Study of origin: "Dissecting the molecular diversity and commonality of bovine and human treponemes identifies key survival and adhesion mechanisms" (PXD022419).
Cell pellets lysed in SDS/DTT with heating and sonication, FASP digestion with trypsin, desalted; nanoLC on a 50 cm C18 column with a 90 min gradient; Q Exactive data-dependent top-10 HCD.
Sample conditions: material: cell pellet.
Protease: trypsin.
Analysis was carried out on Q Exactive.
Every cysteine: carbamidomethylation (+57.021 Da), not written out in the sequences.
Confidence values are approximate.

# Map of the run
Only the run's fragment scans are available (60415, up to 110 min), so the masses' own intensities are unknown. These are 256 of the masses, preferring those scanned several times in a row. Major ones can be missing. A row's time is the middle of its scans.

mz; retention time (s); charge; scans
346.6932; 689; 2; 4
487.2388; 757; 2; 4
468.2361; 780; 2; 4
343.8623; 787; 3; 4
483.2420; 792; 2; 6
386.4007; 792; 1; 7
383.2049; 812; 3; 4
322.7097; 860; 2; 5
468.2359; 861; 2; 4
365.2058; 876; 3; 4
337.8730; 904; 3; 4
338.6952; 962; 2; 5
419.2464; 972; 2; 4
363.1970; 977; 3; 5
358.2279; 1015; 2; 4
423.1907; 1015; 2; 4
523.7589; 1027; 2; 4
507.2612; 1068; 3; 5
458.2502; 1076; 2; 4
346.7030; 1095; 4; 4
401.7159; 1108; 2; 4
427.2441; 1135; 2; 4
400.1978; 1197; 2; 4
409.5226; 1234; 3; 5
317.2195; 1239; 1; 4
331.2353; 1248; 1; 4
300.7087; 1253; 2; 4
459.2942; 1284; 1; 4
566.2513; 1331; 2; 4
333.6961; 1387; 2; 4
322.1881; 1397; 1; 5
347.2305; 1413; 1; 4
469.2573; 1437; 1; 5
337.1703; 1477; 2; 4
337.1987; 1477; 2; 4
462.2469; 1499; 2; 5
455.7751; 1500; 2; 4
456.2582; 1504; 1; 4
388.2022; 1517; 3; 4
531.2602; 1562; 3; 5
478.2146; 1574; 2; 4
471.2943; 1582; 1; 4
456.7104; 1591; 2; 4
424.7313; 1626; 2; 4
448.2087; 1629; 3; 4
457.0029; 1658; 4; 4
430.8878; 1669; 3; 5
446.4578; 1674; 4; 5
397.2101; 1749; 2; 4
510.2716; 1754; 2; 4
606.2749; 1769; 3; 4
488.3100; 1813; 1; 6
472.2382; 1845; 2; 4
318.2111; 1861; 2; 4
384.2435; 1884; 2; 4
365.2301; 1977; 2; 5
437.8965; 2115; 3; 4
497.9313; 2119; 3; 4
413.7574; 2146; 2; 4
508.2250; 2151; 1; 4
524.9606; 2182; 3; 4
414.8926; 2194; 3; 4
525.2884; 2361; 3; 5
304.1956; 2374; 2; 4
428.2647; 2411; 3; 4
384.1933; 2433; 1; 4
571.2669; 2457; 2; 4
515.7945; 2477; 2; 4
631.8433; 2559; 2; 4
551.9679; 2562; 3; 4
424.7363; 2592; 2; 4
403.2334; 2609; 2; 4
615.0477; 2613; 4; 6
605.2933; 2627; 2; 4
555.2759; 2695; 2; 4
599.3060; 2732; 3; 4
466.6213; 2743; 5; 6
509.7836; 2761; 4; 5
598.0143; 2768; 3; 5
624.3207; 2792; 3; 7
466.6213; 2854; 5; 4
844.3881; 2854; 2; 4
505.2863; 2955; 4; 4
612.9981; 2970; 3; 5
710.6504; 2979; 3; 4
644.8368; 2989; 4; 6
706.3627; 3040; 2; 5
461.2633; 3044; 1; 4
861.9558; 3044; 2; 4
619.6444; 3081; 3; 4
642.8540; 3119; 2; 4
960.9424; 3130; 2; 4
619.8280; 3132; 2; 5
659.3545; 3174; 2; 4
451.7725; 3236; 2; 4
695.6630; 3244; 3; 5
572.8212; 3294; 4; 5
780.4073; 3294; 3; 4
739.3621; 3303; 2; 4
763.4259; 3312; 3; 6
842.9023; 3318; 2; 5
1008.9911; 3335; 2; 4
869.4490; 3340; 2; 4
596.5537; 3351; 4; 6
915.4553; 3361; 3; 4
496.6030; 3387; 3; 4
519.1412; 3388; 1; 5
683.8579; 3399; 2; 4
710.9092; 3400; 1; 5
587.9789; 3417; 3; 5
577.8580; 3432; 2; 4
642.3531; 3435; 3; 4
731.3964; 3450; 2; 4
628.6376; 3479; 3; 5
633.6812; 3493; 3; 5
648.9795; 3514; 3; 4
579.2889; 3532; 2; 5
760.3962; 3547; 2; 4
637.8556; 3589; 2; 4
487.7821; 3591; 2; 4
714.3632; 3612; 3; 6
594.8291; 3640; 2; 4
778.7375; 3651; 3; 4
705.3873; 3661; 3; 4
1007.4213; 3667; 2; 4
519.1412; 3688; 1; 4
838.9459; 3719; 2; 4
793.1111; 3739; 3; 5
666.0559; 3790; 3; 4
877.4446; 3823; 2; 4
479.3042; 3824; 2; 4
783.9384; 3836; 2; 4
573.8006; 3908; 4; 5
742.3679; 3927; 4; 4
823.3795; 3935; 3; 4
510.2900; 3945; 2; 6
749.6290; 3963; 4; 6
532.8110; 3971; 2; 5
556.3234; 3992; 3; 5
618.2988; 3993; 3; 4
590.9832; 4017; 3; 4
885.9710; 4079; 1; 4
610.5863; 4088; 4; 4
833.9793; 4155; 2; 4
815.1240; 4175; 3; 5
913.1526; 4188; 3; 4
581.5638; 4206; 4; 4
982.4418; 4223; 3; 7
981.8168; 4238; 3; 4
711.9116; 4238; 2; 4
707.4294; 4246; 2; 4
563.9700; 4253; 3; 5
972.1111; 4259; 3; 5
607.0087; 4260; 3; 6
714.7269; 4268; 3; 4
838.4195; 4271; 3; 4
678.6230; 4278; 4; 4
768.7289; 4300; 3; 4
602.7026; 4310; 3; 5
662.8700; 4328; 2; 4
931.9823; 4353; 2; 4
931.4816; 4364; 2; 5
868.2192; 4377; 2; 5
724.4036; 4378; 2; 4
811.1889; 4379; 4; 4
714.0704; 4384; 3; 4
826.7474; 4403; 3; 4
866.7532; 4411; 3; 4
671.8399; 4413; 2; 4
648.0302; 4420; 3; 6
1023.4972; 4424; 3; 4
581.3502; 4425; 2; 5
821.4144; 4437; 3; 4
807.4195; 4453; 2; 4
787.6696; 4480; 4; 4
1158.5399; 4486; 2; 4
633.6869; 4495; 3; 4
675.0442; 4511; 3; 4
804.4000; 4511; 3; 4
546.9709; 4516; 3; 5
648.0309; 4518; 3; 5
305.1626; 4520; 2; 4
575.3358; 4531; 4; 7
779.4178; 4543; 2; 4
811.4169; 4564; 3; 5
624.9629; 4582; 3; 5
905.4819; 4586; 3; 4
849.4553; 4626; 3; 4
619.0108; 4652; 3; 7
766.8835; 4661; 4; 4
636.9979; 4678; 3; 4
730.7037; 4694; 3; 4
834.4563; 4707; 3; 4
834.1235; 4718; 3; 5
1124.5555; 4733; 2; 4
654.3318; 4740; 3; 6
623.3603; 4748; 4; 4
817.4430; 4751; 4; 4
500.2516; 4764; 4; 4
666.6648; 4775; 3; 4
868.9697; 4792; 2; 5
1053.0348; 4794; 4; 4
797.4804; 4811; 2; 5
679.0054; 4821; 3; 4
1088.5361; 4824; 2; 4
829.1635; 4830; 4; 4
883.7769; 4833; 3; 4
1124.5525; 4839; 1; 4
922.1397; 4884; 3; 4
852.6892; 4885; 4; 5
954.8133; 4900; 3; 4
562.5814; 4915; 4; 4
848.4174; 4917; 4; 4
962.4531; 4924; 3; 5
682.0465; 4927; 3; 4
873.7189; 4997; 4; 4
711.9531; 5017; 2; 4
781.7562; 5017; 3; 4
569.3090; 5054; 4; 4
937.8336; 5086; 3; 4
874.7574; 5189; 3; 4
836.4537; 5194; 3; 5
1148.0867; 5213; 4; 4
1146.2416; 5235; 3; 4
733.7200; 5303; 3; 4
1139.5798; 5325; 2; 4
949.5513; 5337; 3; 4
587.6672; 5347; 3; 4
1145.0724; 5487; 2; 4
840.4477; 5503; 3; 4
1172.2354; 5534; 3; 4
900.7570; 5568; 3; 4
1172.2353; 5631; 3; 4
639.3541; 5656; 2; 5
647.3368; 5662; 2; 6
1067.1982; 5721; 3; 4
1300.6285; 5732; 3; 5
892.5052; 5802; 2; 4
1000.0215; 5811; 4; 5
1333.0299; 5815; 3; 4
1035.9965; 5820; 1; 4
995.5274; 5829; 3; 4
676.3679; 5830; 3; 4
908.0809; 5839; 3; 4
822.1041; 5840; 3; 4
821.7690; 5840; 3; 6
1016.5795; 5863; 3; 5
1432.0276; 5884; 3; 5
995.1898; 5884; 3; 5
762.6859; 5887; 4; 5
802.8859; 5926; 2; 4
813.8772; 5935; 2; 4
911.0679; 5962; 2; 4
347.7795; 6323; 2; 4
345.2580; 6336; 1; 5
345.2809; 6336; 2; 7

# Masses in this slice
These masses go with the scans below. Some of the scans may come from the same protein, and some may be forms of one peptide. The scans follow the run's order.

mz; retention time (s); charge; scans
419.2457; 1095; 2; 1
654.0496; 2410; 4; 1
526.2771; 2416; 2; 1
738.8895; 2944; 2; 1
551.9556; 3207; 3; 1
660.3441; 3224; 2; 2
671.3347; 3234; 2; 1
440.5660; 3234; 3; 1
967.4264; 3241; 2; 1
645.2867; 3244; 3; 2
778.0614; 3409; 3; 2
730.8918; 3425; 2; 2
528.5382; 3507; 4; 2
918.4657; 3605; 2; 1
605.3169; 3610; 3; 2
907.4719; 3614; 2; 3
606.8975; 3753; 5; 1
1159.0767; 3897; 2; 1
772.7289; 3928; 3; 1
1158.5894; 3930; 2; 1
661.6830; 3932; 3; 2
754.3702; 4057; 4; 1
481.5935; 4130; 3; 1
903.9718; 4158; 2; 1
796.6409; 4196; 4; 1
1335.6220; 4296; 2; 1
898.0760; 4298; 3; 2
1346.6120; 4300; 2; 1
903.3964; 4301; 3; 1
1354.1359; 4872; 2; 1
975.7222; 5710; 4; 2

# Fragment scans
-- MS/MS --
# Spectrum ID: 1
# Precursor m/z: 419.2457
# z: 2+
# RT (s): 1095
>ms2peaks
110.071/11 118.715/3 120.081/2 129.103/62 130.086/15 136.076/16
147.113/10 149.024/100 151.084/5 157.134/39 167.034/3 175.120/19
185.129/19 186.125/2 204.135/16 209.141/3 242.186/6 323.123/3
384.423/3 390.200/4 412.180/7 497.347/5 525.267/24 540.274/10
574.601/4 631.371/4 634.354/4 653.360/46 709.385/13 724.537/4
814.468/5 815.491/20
Candidate: ALLKADGK with a sodium ion in place of a proton (+21.982 Da) (unlocalised), probability 90%
Assignments: 147.113 y1, 204.135 y2, 412.180 y4, 540.274 y5, 653.360 y6, 185.129 b2, 497.347 b5, 634.354 b6, 129.103 y1-H2O, 130.086 y1-NH3, 186.125 y2-H2O, 157.134 a2

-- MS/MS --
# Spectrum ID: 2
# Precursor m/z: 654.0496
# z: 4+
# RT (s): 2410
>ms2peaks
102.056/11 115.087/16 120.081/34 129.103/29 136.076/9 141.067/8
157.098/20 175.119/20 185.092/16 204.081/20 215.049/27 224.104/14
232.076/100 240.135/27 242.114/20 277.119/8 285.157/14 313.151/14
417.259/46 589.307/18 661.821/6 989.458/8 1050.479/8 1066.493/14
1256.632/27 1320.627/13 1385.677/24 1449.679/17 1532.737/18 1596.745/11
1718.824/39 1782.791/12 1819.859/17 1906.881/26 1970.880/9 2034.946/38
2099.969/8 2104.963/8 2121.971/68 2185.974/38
Candidate: ACVPSGASTGEFEALEM(ox)RDGDKNR, probability 90%
Assignments: 175.119 y1, 417.259 y3, 589.307 y5, 1320.627 y11, 1449.679 y12, 1596.745 y13, 1782.791 y15, 1970.880 y17, 2185.974 y20, 232.076 b2, 989.458 y8-H2O, 1256.632 y11-CH4SO, 1385.677 y12-CH4SO, 1819.859 y16-CH4SO, 1906.881 y17-CH4SO, 2034.946 y19-CH4SO, 2121.971 y20-CH4SO, 204.081 a2, 224.104 int(PSG-H2O), 242.114 int(PSG), 313.151 int(PSGA), 102.056 imm(E), 120.081 imm(F)

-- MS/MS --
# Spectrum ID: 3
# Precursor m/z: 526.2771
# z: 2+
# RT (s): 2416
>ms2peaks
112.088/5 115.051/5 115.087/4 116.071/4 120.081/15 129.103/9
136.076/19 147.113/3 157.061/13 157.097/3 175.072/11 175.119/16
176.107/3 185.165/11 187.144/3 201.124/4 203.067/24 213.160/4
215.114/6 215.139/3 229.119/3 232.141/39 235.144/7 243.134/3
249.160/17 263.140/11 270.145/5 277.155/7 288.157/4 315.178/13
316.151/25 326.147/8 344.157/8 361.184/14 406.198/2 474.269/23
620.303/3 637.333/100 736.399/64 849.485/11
Candidate: SDIVYIEGR, probability 99%
Assignments: 175.119 y1, 232.141 y2, 361.184 y3, 474.269 y4, 637.333 y5, 736.399 y6, 849.485 y7, 203.067 b2, 316.151 b3, 215.114 y2-NH3, 344.157 y3-NH3, 620.303 y5-NH3, 175.072 a2, 288.157 a3, 185.165 int(IV-CO), 201.124 int(DI-CO), 213.160 int(IV), 215.139 int(IE-CO), 229.119 int(DI), 235.144 int(VY-CO), 243.134 int(IE), 249.160 int(YI-CO), 263.140 int(VY), 277.155 int(YI), 406.198 int(YIE), 112.088 imm(R-NH3), 136.076 imm(Y)

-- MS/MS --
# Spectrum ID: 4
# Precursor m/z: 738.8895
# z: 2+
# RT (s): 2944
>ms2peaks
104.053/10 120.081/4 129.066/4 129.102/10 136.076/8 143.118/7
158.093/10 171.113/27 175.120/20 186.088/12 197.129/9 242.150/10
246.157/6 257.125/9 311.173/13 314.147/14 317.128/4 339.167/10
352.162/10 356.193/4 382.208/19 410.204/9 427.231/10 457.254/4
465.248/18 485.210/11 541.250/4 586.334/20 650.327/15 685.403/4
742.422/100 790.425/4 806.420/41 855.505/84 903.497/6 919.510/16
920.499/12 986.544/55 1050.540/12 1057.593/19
Candidate: LGANAMLGVSM(ox)AVAR, probability 99%
Assignments: 175.120 y1, 246.157 y2, 650.327 y6, 806.420 y8, 919.510 y9, 1050.540 y10, 171.113 b2, 242.150 b3, 356.193 b4, 427.231 b5, 158.093 y1-NH3, 586.334 y6-CH4SO, 685.403 y7-CH4SO, 742.422 y8-CH4SO, 855.505 y9-CH4SO, 986.544 y10-CH4SO, 339.167 b4-NH3, 410.204 b5-NH3, 541.250 b6-NH3, 143.118 a2, 257.125 int(ANA), 314.147 int(GANA), 317.128 int(NAM), 104.053 imm(M)

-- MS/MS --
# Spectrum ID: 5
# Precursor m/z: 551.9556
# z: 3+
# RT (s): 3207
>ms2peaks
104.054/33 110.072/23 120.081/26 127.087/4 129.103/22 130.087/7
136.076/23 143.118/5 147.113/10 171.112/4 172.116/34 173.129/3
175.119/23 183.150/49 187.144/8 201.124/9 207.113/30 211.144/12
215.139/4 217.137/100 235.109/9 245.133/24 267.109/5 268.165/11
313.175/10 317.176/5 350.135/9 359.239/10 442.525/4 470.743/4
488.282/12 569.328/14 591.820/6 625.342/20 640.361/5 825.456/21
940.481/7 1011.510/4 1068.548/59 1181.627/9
Candidate: MIMPLGADSIHEAIR, probability 99%
Assignments: 175.119 y1, 359.239 y3, 488.282 y4, 625.342 y5, 313.175 y5^2, 825.456 y7, 940.481 y8, 470.743 y8^2, 1011.510 y9, 1068.548 y10, 1181.627 y11, 245.133 b2, 217.137 a2, 143.118 int(LG-CO), 171.112 int(LG), 173.129 int(SI-CO), 183.150 int(PL-CO), 201.124 int(SI), 211.144 int(PL), 267.109 int(HE), 268.165 int(PLG), 104.054 imm(M), 110.072 imm(H)

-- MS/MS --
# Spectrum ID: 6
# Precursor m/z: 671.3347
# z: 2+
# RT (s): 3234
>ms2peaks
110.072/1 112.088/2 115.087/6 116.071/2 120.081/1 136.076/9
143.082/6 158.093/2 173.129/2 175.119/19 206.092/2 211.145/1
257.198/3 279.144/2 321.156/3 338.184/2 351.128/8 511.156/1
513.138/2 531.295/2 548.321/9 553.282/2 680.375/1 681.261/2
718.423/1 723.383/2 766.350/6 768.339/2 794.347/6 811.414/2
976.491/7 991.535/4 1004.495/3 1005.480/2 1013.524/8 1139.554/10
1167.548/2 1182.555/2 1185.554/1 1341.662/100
Candidate: AAADCIGIPLYR, carrying a sodium ion in place of a proton (+21.982 Da) at an undetermined site, probability 90%
Assignments: 175.119 y1, 338.184 y2, 548.321 y4, 718.423 y6, 991.535 y8, 143.082 b2, 351.128 b4, 511.156 b5, 681.261 b7, 794.347 b8, 1004.495 b10, 1167.548 b11, 158.093 y1-NH3, 321.156 y2-NH3, 531.295 y4-NH3, 1182.555 y10-NH3, 115.087 a2, 766.350 a8, 976.491 a10, 1139.554 a11, 1341.662 parent, 112.088 imm(R-NH3), 136.076 imm(Y)

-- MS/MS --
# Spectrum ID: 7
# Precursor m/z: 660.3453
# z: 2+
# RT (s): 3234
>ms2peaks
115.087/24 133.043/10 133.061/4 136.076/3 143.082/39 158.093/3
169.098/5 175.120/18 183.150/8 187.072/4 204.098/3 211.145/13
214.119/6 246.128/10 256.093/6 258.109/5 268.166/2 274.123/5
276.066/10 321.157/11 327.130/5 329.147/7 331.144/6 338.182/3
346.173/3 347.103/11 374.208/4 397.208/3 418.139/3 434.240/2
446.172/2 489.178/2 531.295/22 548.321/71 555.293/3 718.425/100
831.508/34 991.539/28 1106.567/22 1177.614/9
Against scan 6, the neutral mass is about 21.98 Da lighter. Recurring here: that scan's b2, y1, y2, y4, y6 and y8. Moved by the same mass: that scan's b4 to 329.147, b5 to 489.178.
Candidate: AAADCIGIPLYR, probability 99%
Assignments: 175.120 y1, 338.182 y2, 548.321 y4, 718.425 y6, 831.508 y7, 991.539 y8, 1106.567 y9, 1177.614 y10, 143.082 b2, 214.119 b3, 329.147 b4, 489.178 b5, 158.093 y1-NH3, 321.157 y2-NH3, 434.240 y3-NH3, 531.295 y4-NH3, 115.087 a2, 183.150 int(IP-CO), 187.072 int(AD), 211.145 int(IP), 246.128 int(CI-CO), 258.109 int(AAD), 268.166 int(GIP), 274.123 int(CI), 276.066 int(DC), 331.144 int(CIG), 347.103 int(ADC), 374.208 int(PLY), 418.139 int(AADC), 446.172 int(DCIG), 133.043 imm(C(cam)), 136.076 imm(Y)

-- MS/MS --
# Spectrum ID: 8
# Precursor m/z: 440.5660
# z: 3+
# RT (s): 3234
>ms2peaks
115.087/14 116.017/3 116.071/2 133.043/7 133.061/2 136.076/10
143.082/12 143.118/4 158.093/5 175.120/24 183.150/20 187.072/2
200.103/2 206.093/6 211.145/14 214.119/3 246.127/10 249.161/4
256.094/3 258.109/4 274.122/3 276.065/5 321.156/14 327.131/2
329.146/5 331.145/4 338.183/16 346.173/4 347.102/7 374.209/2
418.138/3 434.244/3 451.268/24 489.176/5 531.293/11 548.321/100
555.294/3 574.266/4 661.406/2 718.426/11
The same neutral mass as scan 7, in a different charge state and at about the same time. The peaks in common include that scan's b2, b3, b4, b5, y1, y2, y4 and y6.
Candidate: AAADCIGIPLYR, probability 99%
Assignments: 175.120 y1, 338.183 y2, 451.268 y3, 548.321 y4, 661.406 y5, 718.426 y6, 143.082 b2, 214.119 b3, 329.146 b4, 489.176 b5, 158.093 y1-NH3, 321.156 y2-NH3, 434.244 y3-NH3, 531.293 y4-NH3, 115.087 a2, 183.150 int(IP-CO), 187.072 int(AD), 211.145 int(IP), 246.127 int(CI-CO), 258.109 int(AAD), 274.122 int(CI), 276.065 int(DC), 331.145 int(CIG), 347.102 int(ADC), 374.209 int(PLY), 418.138 int(AADC), 133.043 imm(C(cam)), 136.076 imm(Y)

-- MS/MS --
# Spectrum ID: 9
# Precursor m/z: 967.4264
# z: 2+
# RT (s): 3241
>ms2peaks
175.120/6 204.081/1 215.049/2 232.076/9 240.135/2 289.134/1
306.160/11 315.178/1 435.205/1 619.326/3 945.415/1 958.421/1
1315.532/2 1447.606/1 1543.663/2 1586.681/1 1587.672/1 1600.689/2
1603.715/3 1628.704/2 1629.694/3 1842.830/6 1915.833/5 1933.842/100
Candidate: ACVPSGASTGEFEALEMR with a sodium ion in place of a proton (+21.982 Da); the site is not settled, probability 40%
Assignments: 175.120 y1, 306.160 y2, 435.205 y3, 619.326 y5, 1603.715 y15, 232.076 b2, 1315.532 b13, 1628.704 b16, 289.134 y2-NH3, 1586.681 y15-NH3, 204.081 a2, 958.421 parent-H2O^2, 1933.842 parent, 1587.672 y15-NH3+i, 1629.694 b16+i

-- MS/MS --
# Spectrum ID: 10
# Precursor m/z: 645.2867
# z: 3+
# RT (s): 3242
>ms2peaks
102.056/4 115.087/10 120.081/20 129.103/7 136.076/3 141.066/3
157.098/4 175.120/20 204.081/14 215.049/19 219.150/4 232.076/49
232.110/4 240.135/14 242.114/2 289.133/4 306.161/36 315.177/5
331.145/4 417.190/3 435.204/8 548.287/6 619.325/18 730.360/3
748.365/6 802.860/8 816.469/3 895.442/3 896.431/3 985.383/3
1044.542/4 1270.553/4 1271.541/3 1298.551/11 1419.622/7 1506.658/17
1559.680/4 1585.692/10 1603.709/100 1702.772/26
Against scan 2, the neutral mass is about 679.33 Da lighter. Recurring here: scan 2's b2 and y1. Shifted by that mass: that scan's y20 to 1506.658 (y14 here).
Candidate: ACVPSGASTGEFEALEMR with a sodium ion in place of a proton (+21.982 Da) (unlocalised), probability 90%
Assignments: 175.120 y1, 306.161 y2, 435.204 y3, 548.287 y4, 619.325 y5, 748.365 y6, 895.442 y7, 1419.622 y13, 1506.658 y14, 1603.709 y15, 1702.772 y16, 232.076 b2, 331.145 b3, 289.133 y2-NH3, 417.190 y3-H2O, 730.360 y6-H2O, 1585.692 y15-H2O, 204.081 a2, 242.114 int(PSG), 102.056 imm(E), 120.081 imm(F)

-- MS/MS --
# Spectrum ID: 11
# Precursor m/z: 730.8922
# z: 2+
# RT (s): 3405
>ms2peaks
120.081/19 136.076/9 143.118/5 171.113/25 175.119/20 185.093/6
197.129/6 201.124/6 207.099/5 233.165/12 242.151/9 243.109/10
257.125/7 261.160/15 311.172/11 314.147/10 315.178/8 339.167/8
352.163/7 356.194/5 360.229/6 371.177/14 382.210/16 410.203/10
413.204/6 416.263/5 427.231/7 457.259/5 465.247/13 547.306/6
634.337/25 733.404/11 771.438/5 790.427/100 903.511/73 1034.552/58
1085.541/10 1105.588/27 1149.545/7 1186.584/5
Compared with scan 4, the neutral mass is about 15.99 Da lighter. Recurring here: scan 4's b2, b3, b4, b5 and y1. Moved by the same mass: that scan's y6 to 634.337, y8 to 790.427, y9 to 903.511, y10 to 1034.552.
Candidate: LGANAMLGVSMAVAR, probability 99%
Assignments: 175.119 y1, 416.263 y4, 547.306 y5, 634.337 y6, 733.404 y7, 790.427 y8, 903.511 y9, 1034.552 y10, 1105.588 y11, 171.113 b2, 242.151 b3, 356.194 b4, 427.231 b5, 339.167 b4-NH3, 410.203 b5-NH3, 143.118 a2, 243.109 int(GAN), 257.125 int(ANA), 314.147 int(GANA)

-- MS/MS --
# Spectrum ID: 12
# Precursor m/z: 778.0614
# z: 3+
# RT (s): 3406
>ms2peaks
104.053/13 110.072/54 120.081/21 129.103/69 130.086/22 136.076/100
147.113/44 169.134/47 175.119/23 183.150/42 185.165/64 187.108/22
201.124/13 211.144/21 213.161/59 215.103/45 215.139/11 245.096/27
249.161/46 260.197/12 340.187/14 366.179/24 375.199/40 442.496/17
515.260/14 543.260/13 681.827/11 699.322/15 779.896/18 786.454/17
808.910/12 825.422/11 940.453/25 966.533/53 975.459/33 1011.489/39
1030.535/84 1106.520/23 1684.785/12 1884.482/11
Candidate: YLGGAHTFQMPVPM(ox)ANIINGGK, probability 90%
Assignments: 147.113 y1, 375.199 y4, 786.454 y8, 1030.535 y10, 975.459 b9, 1106.520 b10, 129.103 y1-H2O, 130.086 y1-NH3, 187.108 y2-NH3, 966.533 y10-CH4SO, 249.161 a2, 245.096 int(PM(ox)), 543.260 int(PM(ox)ANI), 104.053 imm(M), 110.072 imm(H), 120.081 imm(F), 136.076 imm(Y)

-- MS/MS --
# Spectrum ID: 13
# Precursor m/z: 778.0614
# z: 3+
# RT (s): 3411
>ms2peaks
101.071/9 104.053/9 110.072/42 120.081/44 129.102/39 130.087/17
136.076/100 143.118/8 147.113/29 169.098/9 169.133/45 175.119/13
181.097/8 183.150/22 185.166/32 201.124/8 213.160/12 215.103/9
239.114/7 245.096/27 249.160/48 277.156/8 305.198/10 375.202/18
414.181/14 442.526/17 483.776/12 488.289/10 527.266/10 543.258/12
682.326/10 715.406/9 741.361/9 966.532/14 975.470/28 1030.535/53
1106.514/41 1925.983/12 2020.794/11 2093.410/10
The same precursor as scan 12 and at about the same time. Shared peaks include scan 12's b9, b10, y1, y4 and y10.
Candidate: YLGGAHTFQMPVPM(ox)ANIINGGK, probability 90%
Assignments: 147.113 y1, 375.202 y4, 488.289 y5, 715.406 y7, 1030.535 y10, 277.156 b2, 975.470 b9, 1106.514 b10, 129.102 y1-H2O, 130.087 y1-NH3, 682.326 b7-H2O, 249.160 a2, 239.114 int(HT), 245.096 int(PM(ox)), 543.258 int(PM(ox)ANI), 101.071 imm(Q), 104.053 imm(M), 110.072 imm(H), 120.081 imm(F), 136.076 imm(Y)

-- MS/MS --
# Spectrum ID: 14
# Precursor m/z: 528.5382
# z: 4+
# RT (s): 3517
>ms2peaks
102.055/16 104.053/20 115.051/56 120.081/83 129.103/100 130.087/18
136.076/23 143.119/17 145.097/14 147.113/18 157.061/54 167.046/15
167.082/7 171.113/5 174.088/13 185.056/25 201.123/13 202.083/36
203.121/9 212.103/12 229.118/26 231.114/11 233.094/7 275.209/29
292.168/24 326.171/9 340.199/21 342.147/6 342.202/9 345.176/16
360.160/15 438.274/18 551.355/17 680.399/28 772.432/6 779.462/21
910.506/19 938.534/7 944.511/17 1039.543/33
Candidate: SNPNKLFTAVEMVELYKK, probability 99%
Assignments: 147.113 y1, 275.209 y2, 438.274 y3, 551.355 y4, 680.399 y5, 779.462 y6, 910.506 y7, 1039.543 y8, 202.083 b2, 129.103 y1-H2O, 130.087 y1-NH3, 185.056 b2-NH3, 174.088 a2, 143.119 int(AV-CO), 171.113 int(AV), 201.123 int(VE-CO), 212.103 int(NP), 229.118 int(VE), 292.168 int(YK), 340.199 int(PNK), 342.147 int(VEM-H2O), 342.202 int(VEL), 360.160 int(VEM), 102.055 imm(E), 104.053 imm(M), 120.081 imm(F), 136.076 imm(Y)

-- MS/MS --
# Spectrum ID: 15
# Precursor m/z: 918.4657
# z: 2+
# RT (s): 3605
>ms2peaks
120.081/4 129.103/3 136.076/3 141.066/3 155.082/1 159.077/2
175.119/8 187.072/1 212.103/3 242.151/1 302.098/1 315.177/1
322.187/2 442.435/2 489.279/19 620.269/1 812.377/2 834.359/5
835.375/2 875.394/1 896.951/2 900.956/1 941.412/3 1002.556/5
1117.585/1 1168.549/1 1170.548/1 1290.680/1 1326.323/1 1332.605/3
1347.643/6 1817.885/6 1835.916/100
Candidate: GNPTVEVDVVLSDGSLGR plus a sodium ion in place of a proton (+21.982 Da), site not determined, probability 40%
Assignments: 175.119 y1, 489.279 y5, 1002.556 y10, 1117.585 y11, 620.269 b6, 834.359 b8, 1347.643 b13, 1835.916 parent

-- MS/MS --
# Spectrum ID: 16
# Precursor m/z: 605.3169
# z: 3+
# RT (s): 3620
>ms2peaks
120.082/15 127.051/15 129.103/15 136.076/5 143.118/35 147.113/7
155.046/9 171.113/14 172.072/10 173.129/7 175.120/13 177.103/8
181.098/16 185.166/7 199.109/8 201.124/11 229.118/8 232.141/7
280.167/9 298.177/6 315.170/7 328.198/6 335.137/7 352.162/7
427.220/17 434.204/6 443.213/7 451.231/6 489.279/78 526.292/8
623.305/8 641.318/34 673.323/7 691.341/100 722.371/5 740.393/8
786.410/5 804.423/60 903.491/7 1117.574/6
Candidate: GNPTVEVDVVLSDGSLGR, probability 90%
Assignments: 175.120 y1, 232.141 y2, 489.279 y5, 691.341 y7, 804.423 y8, 903.491 y9, 172.072 b2, 328.198 y3-NH3, 673.323 y7-H2O, 786.410 y8-H2O, 155.046 b2-NH3, 352.162 b4-H2O, 451.231 b5-H2O, 143.118 int(LG-CO), 171.113 int(LG), 173.129 int(TV-CO), 181.098 int(PT-H2O), 199.109 int(PT), 201.124 int(TV), 229.118 int(VE), 280.167 int(PTV-H2O), 298.177 int(PTV), 315.170 int(GSLG), 427.220 int(PTVE), 443.213 int(VEVD), 526.292 int(PTVEV), 641.318 int(PTVEVD)

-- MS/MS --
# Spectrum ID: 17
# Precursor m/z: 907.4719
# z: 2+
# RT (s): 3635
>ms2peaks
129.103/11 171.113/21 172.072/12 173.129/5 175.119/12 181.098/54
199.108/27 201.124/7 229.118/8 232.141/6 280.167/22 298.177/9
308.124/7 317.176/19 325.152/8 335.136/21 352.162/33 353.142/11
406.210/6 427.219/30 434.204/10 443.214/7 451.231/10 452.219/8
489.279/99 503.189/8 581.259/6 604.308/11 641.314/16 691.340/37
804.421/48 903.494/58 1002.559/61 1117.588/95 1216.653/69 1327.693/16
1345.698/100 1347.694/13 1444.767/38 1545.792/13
The same neutral mass as scan 16, in a different charge state and at about the same time. Recurring here: that scan's b2, y1, y2, y5, y7, y8 and y9.
Candidate: GNPTVEVDVVLSDGSLGR, probability 99%
Assignments: 175.119 y1, 232.141 y2, 489.279 y5, 604.308 y6, 691.340 y7, 804.421 y8, 903.494 y9, 1002.559 y10, 1117.588 y11, 1216.653 y12, 1345.698 y13, 1444.767 y14, 172.072 b2, 1327.693 y13-H2O, 352.162 b4-H2O, 353.142 b4-NH3, 451.231 b5-H2O, 452.219 b5-NH3, 581.259 b6-NH3, 171.113 int(LG), 173.129 int(TV-CO), 181.098 int(PT-H2O), 199.108 int(PT), 201.124 int(TV), 229.118 int(VE), 280.167 int(PTV-H2O), 298.177 int(PTV), 427.219 int(PTVE), 443.214 int(VEVD), 641.314 int(PTVEVD)

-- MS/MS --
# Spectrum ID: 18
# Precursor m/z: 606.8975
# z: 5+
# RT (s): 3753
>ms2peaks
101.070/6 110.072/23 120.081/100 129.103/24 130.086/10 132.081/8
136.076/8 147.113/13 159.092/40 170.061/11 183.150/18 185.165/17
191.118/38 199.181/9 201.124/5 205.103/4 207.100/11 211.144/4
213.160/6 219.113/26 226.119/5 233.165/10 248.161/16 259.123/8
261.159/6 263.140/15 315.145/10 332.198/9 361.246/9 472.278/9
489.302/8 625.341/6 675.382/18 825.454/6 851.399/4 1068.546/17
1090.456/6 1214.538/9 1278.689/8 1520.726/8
Candidate: HSDNKIDFQEFMIM(ox)PLGADSIHEAIR, probability 30%; or HSDNKIDFQEFM(ox)IMPLGADSIHEAIR, probability 30%
These differ only in where the modification sits.
Assignments (best match): 625.341 y5, 825.454 y7, 1068.546 y10, 1278.689 y12, 1214.538 b10, 101.070 imm(Q), 110.072 imm(H), 120.081 imm(F)

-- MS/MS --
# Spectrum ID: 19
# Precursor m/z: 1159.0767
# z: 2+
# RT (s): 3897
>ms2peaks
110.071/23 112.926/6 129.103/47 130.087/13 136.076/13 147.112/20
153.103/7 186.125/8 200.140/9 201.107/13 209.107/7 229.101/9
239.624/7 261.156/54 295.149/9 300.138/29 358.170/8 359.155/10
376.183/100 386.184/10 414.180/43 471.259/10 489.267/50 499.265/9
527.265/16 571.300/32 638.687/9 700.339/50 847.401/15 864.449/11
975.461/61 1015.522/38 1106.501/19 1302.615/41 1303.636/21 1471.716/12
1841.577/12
Relative to scan 12, the neutral mass is about 15.02 Da lighter. Shared peaks include scan 12's b9, b10 and y1. Shifted by that mass: scan 12's y10 to 1015.522.
Candidate: YLGGAHTFQMPVPMANIIN(deam)GGK, probability 90%
Assignments: 147.112 y1, 261.156 y3, 376.183 y4, 489.267 y5, 1015.522 y10, 700.339 b7, 847.401 b8, 975.461 b9, 1106.501 b10, 1302.615 b12, 129.103 y1-H2O, 130.087 y1-NH3, 186.125 y2-H2O, 358.170 y4-H2O, 359.155 y4-NH3, 201.107 int(MP-CO), 229.101 int(MP), 300.138 int(PMA), 386.184 int(HTF), 414.180 int(PMAN), 527.265 int(PMANI), 110.071 imm(H), 136.076 imm(Y)

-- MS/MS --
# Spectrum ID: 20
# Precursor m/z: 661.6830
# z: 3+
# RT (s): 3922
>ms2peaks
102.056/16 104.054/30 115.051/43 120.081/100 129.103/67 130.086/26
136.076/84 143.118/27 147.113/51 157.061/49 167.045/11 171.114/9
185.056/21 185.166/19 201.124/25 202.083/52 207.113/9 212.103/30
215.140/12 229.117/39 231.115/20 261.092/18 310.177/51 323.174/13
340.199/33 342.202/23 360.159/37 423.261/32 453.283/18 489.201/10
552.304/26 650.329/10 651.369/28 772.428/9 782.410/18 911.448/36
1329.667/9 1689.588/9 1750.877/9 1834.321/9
Relative to scan 14, the neutral mass is about 128.10 Da lighter. The peaks in common include scan 14's b2 and y1. Shifted by that mass: that scan's y3 to 310.177 (y2 here), y4 to 423.261 (y3 here), y5 to 552.304 (y4 here), y6 to 651.369 (y5 here), y7 to 782.410 (y6 here).
Candidate: SNPNKLFTAVEMVELYK, probability 99%
Assignments: 147.113 y1, 310.177 y2, 423.261 y3, 552.304 y4, 651.369 y5, 782.410 y6, 911.448 y7, 1329.667 y11, 202.083 b2, 129.103 y1-H2O, 130.086 y1-NH3, 185.056 b2-NH3, 143.118 int(AV-CO), 171.114 int(AV), 201.124 int(VE-CO), 212.103 int(NP), 229.117 int(VE), 231.115 int(MV), 261.092 int(EM), 340.199 int(PNK), 342.202 int(VEL), 360.159 int(VEM), 453.283 int(PNKL), 489.201 int(EMVE), 102.056 imm(E), 104.054 imm(M), 120.081 imm(F), 136.076 imm(Y)

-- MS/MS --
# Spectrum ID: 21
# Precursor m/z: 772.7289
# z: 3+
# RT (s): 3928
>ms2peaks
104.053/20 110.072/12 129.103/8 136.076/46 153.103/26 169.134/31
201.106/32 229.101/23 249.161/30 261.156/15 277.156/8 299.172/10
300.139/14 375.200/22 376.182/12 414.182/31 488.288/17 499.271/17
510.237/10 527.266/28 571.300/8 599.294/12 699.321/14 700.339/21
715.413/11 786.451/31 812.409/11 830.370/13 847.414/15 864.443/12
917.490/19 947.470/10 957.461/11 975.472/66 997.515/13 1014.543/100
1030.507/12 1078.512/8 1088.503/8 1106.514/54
Compared with scan 19, this peptide measures about 0.97 Da lighter. The peaks in common include that scan's b7, b8, b9, b10 and y3. Moved by the same mass: scan 19's y4 to 375.200, y5 to 488.288, y10 to 1014.543.
Candidate: YLGGAHTFQMPVPMANIINGGK, probability 99%
Assignments: 261.156 y3, 375.200 y4, 488.288 y5, 715.413 y7, 786.451 y8, 917.490 y9, 1014.543 y10, 277.156 b2, 599.294 b6, 700.339 b7, 847.414 b8, 975.472 b9, 1106.514 b10, 129.103 y1-H2O, 997.515 y10-NH3, 957.461 b9-H2O, 1088.503 b10-H2O, 249.161 a2, 571.300 a6, 947.470 a9, 1078.512 a10, 201.106 int(MP-CO), 229.101 int(MP), 299.172 int(ANI), 300.139 int(PMA), 414.182 int(PMAN), 527.266 int(PMANI), 104.053 imm(M), 110.072 imm(H), 136.076 imm(Y)

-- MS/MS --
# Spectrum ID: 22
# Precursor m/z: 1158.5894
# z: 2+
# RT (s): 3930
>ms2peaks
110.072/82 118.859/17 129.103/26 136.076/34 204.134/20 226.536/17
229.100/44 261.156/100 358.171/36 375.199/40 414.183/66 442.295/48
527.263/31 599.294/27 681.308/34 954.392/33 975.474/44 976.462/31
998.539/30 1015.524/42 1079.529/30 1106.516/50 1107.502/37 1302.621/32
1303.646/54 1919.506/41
The same neutral mass as scan 21, at another charge and at about the same time. Recurring here: scan 21's b6, b9, b10, y3 and y4.
Candidate: YLGGAHTFQMPVPMANIINGGK, probability 90%
Assignments: 204.134 y2, 261.156 y3, 375.199 y4, 599.294 b6, 975.474 b9, 1106.516 b10, 1302.621 b12, 129.103 y1-H2O, 358.171 y4-NH3, 229.100 int(MP), 414.183 int(PMAN), 527.263 int(PMANI), 110.072 imm(H), 136.076 imm(Y)

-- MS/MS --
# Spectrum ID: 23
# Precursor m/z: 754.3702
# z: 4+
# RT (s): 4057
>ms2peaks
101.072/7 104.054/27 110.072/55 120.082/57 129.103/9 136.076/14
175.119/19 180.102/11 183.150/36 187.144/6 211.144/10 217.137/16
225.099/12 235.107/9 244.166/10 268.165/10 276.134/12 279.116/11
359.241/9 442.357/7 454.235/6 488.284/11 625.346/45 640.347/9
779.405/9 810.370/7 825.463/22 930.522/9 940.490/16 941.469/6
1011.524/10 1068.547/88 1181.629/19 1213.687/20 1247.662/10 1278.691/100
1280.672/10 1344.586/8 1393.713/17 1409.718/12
Relative to scan 5, the neutral mass is about 1360.61 Da heavier. Recurring here: scan 5's y3, y4, y5, y7, y8, y9, y10 and y11.
Candidate: HSDNKIDFQEFMIMPLGADSIHEAIR, probability 99%
Assignments: 175.119 y1, 359.241 y3, 488.284 y4, 625.346 y5, 825.463 y7, 940.490 y8, 1011.524 y9, 1068.547 y10, 1181.629 y11, 1278.691 y12, 1409.718 y13, 225.099 b2, 810.370 b7, 1344.586 b11-NH3, 183.150 int(PL-CO), 211.144 int(PL), 268.165 int(PLG), 276.134 int(FQ), 279.116 int(FM), 101.072 imm(Q), 104.054 imm(M), 110.072 imm(H), 120.082 imm(F)

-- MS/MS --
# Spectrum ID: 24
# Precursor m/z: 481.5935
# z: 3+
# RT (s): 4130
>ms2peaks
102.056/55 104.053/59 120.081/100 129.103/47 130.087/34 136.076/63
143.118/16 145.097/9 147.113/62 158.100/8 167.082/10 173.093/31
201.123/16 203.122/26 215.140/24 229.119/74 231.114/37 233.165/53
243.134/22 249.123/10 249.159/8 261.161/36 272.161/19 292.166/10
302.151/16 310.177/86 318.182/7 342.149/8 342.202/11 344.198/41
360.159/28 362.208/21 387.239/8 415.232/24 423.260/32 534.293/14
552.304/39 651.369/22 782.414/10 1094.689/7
Relative to scan 20, the neutral mass is about 540.27 Da lighter. Shared peaks include scan 20's y1, y2, y3, y4, y5 and y6.
Candidate: LFTAVEMVELYK, probability 99%
Assignments: 147.113 y1, 310.177 y2, 423.260 y3, 552.304 y4, 651.369 y5, 782.414 y6, 261.161 b2, 362.208 b3, 129.103 y1-H2O, 130.087 y1-NH3, 292.166 y2-H2O, 534.293 y4-H2O, 344.198 b3-H2O, 415.232 b4-H2O, 233.165 a2, 145.097 int(TA-CO), 173.093 int(TA), 201.123 int(VE-CO), 215.140 int(EL-CO), 229.119 int(VE), 231.114 int(FT-H2O), 243.134 int(EL), 249.123 int(FT), 272.161 int(TAV), 342.149 int(VEM-H2O), 342.202 int(VEL), 360.159 int(VEM), 102.056 imm(E), 104.053 imm(M), 120.081 imm(F), 136.076 imm(Y)

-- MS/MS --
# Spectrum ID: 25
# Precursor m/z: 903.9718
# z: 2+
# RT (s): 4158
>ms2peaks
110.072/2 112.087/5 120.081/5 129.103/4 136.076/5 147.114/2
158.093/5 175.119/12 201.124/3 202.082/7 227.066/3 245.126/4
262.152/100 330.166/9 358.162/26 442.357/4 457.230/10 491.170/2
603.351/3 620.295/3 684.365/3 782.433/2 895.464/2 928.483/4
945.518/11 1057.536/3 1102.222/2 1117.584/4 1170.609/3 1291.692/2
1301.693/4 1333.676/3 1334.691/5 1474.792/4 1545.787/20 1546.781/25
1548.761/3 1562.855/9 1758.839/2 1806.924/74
Candidate: (ac)-SDIVYIEGREILDSR, probability 99%
Assignments: 175.119 y1, 262.152 y2, 603.351 y5, 945.518 y8, 1562.855 y13, 358.162 b3, 457.230 b4, 620.295 b5, 1545.787 b13, 158.093 y1-NH3, 245.126 y2-NH3, 928.483 y8-NH3, 1170.609 y10-NH3, 1333.676 y11-NH3, 227.066 b2-H2O, 1057.536 b9-H2O, 330.166 a3, 1806.924 parent, 112.087 imm(R-NH3), 136.076 imm(Y), 1334.691 y11-NH3+i, 1546.781 b13+i

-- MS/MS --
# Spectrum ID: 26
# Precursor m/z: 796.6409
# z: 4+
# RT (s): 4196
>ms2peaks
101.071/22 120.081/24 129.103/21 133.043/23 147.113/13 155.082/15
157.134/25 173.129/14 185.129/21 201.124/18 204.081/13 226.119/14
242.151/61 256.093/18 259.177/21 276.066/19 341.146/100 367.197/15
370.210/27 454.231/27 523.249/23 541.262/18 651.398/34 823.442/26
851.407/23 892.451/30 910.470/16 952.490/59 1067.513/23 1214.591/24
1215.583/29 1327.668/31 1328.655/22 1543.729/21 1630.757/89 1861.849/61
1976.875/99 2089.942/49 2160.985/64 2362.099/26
Candidate: AGLQPGADISIALDCASSELFDEGDRKGYK, probability 99%
Assignments: 147.113 y1, 367.197 y3, 651.398 y5, 952.490 y8, 1067.513 y9, 1214.591 y10, 1327.668 y11, 1543.729 y13, 1630.757 y14, 851.407 y15^2, 1861.849 y16, 1976.875 y17, 2089.942 y18, 2160.985 y19, 242.151 b3, 370.210 b4, 823.442 b9, 910.470 b10, 129.103 y1-H2O, 892.451 b10-H2O, 101.071 a2, 155.082 int(PG), 157.134 int(IA-CO), 173.129 int(IS-CO), 185.129 int(IA), 201.124 int(IS), 226.119 int(QP), 276.066 int(DC), 341.146 int(PGAD), 454.231 int(PGADI), 541.262 int(PGADIS), 120.081 imm(F), 133.043 imm(C(cam))

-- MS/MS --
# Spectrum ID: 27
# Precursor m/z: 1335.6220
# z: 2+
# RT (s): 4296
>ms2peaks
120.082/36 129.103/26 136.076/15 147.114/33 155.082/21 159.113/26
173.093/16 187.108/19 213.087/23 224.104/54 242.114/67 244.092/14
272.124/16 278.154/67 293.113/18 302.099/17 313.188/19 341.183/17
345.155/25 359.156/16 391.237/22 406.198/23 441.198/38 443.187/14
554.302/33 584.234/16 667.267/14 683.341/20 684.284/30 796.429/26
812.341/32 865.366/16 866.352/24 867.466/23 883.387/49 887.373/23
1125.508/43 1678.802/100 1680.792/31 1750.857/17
Candidate: ATSVGDEGGFAPDLDNEQALEYIMK, probability 90%
Assignments: 147.114 y1, 278.154 y2, 391.237 y3, 554.302 y4, 683.341 y5, 796.429 y6, 867.466 y7, 1678.802 y14, 173.093 b2, 129.103 y1-H2O, 155.082 b2-H2O, 242.114 b3-H2O, 341.183 b4-H2O, 159.113 int(SV-CO), 187.108 int(SV), 213.087 int(PD), 244.092 int(NE), 272.124 int(VGD), 293.113 int(EY), 302.099 int(GDE), 313.188 int(QAL), 359.156 int(SVGD), 406.198 int(LEY), 441.198 int(PDLD), 443.187 int(NEQA), 684.284 int(PDLDNE), 120.082 imm(F), 136.076 imm(Y)

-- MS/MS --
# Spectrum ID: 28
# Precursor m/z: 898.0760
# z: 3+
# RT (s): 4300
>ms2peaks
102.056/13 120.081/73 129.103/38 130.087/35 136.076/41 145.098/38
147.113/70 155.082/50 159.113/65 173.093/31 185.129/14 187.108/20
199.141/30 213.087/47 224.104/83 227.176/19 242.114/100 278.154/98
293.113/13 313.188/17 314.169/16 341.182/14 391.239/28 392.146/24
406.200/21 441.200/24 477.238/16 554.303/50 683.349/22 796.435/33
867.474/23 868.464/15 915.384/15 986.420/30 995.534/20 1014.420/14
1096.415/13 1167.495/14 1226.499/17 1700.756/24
Against scan 27, the neutral mass is about 21.98 Da heavier. Shared peaks include scan 27's b2, y1, y2, y3, y4, y5, y6 and y7.
Candidate: ATSVGDEGGFAPDLDNEQALEYIMK plus a sodium ion in place of a proton (+21.982 Da), site not determined, probability 90%
Assignments: 147.113 y1, 278.154 y2, 391.239 y3, 554.303 y4, 683.349 y5, 796.435 y6, 867.474 y7, 995.534 y8, 173.093 b2, 1014.420 b11, 1226.499 b13, 129.103 y1-H2O, 130.087 y1-NH3, 155.082 b2-H2O, 242.114 b3-H2O, 341.182 b4-H2O, 145.098 a2, 986.420 a11, 159.113 int(SV-CO), 185.129 int(AL), 187.108 int(SV), 213.087 int(PD), 293.113 int(EY), 313.188 int(QAL), 406.200 int(LEY), 441.200 int(PDLD), 477.238 int(ALEY), 102.056 imm(E), 120.081 imm(F), 136.076 imm(Y)

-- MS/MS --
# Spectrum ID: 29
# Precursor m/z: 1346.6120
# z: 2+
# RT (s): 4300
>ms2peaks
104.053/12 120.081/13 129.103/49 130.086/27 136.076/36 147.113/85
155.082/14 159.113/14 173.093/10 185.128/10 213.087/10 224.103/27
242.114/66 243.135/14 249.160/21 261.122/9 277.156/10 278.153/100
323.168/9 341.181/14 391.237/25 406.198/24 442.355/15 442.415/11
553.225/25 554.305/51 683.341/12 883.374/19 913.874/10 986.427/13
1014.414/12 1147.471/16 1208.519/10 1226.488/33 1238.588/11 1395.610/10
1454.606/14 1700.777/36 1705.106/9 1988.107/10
Candidate: ATSVGDEGGFAPDLDNEQALEYIMK, carrying a sodium ion in place of a proton (+21.982 Da) at an undetermined site, probability 40%
Assignments: 147.113 y1, 278.153 y2, 391.237 y3, 554.305 y4, 683.341 y5, 173.093 b2, 553.225 b6, 1014.414 b11, 1226.488 b13, 1454.606 b15, 129.103 y1-H2O, 130.086 y1-NH3, 261.122 y2-NH3, 1208.519 y22-NH3^2, 155.082 b2-H2O, 242.114 b3-H2O, 341.181 b4-H2O, 185.128 int(AL), 213.087 int(PD), 243.135 int(LE), 249.160 int(YI-CO), 277.156 int(YI), 406.198 int(LEY), 104.053 imm(M), 120.081 imm(F), 136.076 imm(Y)

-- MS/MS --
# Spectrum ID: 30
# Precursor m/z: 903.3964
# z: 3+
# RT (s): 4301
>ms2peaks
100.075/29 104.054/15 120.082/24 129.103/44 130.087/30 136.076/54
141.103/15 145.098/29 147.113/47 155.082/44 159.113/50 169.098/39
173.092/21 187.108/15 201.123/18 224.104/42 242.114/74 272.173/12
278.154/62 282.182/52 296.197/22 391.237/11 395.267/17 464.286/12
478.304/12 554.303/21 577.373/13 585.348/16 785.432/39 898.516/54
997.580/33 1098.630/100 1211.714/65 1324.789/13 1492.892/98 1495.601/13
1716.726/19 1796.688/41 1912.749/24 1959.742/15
Candidate: ATSVGDEGGFAPDLDNEQALEYIMK with a calcium ion in place of two protons (+37.947 Da) (unlocalised), probability 40%
Assignments: 147.113 y1, 278.154 y2, 391.237 y3, 554.303 y4, 1716.726 y14, 173.092 b2, 1912.749 b19, 129.103 y1-H2O, 130.087 y1-NH3, 155.082 b2-H2O, 242.114 b3-H2O, 145.098 a2, 104.054 imm(M), 120.082 imm(F), 136.076 imm(Y)

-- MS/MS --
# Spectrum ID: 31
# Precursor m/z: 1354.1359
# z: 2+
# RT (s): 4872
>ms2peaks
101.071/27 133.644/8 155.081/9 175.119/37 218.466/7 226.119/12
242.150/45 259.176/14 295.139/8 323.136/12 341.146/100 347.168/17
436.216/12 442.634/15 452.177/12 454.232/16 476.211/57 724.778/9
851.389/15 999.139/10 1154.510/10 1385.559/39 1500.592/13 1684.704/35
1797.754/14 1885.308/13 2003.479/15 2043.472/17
Compared with scan 26, this peptide measures about 476.28 Da lighter. The peaks in common include scan 26's b3. Shifted by that mass: scan 26's y5 to 175.119 (y1 here), y8 to 476.211 (y4 here), y11 to 851.389 (y7 here), y16 to 1385.559 (y12 here), y17 to 1500.592 (y13 here).
Candidate: AGLQPGADISIALDCASSELFDEGDR, probability 90%
Assignments: 175.119 y1, 347.168 y3, 476.211 y4, 851.389 y7, 1154.510 y10, 1385.559 y12, 1500.592 y13, 1684.704 y15, 242.150 b3, 101.071 a2, 155.081 int(PG), 226.119 int(QP), 341.146 int(PGAD), 454.232 int(PGADI)

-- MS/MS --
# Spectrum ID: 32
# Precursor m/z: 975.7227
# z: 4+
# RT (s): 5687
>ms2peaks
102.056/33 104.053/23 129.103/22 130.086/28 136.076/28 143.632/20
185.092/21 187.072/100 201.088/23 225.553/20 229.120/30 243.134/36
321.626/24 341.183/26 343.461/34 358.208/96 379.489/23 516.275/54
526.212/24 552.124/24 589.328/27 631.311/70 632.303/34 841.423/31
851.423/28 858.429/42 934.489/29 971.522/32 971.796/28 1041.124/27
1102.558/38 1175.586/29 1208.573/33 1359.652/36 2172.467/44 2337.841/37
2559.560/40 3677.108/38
Candidate: AVDNVNTLIAEELDGMDALEQGEIDAAMLNLDGTPNK, probability 60%
Assignments: 358.208 y3, 516.275 y5, 631.311 y6, 858.429 y8, 971.522 y9, 1102.558 y10, 1359.652 y13, 129.103 y1-H2O, 130.086 y1-NH3, 341.183 y3-NH3, 102.056 imm(E), 104.053 imm(M)

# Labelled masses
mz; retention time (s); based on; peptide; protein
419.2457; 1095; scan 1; ALLKADGK, carrying a sodium ion in place of a proton (+21.982 Da) at an undetermined site; eno
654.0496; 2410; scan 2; ACVPSGASTGEFEALEM(ox)RDGDKNR; eno
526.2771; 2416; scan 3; SDIVYIEGR; eno
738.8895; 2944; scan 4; LGANAMLGVSM(ox)AVAR; eno
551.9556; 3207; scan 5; MIMPLGADSIHEAIR; eno
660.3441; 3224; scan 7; AAADCIGIPLYR; eno
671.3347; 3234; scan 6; AAADCIGIPLYR and a sodium ion in place of a proton (+21.982 Da), position not fixed by the fragments; eno
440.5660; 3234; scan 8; AAADCIGIPLYR; eno
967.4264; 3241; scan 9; ACVPSGASTGEFEALEMR plus a sodium ion in place of a proton (+21.982 Da), site not determined (only a guess); eno, if the peptide is right
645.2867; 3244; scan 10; ACVPSGASTGEFEALEMR plus a sodium ion in place of a proton (+21.982 Da), site not determined; eno
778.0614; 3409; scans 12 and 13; YLGGAHTFQMPVPM(ox)ANIINGGK; eno
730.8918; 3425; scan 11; LGANAMLGVSMAVAR; eno
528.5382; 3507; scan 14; SNPNKLFTAVEMVELYKK; eno
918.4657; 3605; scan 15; GNPTVEVDVVLSDGSLGR plus a sodium ion in place of a proton (+21.982 Da), site not determined (only a guess); eno, if the peptide is right
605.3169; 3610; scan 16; GNPTVEVDVVLSDGSLGR; eno
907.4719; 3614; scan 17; GNPTVEVDVVLSDGSLGR; eno
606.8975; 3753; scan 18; HSDNKIDFQEFMIM(ox)PLGADSIHEAIR (only a guess); eno, if the peptide is right
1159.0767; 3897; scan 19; YLGGAHTFQMPVPMANIIN(deam)GGK; eno
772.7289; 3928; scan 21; YLGGAHTFQMPVPMANIINGGK; eno
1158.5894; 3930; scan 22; YLGGAHTFQMPVPMANIINGGK; eno
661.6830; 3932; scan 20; SNPNKLFTAVEMVELYK; eno
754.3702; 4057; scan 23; HSDNKIDFQEFMIMPLGADSIHEAIR; eno
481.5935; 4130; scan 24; LFTAVEMVELYK; eno
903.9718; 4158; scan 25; (ac)-SDIVYIEGREILDSR; eno
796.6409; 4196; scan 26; AGLQPGADISIALDCASSELFDEGDRKGYK; eno
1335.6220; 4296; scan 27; ATSVGDEGGFAPDLDNEQALEYIMK; eno
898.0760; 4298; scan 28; ATSVGDEGGFAPDLDNEQALEYIMK, carrying a sodium ion in place of a proton (+21.982 Da) at an undetermined site; eno
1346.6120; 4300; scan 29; ATSVGDEGGFAPDLDNEQALEYIMK with a sodium ion in place of a proton (+21.982 Da) (unlocalised) (only a guess); eno, if the peptide is right
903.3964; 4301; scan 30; ATSVGDEGGFAPDLDNEQALEYIMK and a calcium ion in place of two protons (+37.947 Da), position not fixed by the fragments (only a guess); eno, if the peptide is right
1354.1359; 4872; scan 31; AGLQPGADISIALDCASSELFDEGDR; eno
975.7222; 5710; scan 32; AVDNVNTLIAEELDGMDALEQGEIDAAMLNLDGTPNK (uncertain); eno, if the peptide is right

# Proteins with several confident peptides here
- Scans 1, 2, 3, 4, 5, 6, 7, 8, 10, 11, 12, 13, 14, 16, 17, 19, 20, 21, 22, 23, 24, 25, 26, 27, 28 and 31: 17 peptides of Enolase (eno, A0A0B7GTE7, Treponema phagedenis). These scans cover residues 2-58, 106-180, 191-223, 228-257 and 261-278 of its 432 residues. Scans 9, 15, 18, 29, 30 and 32 may belong here too.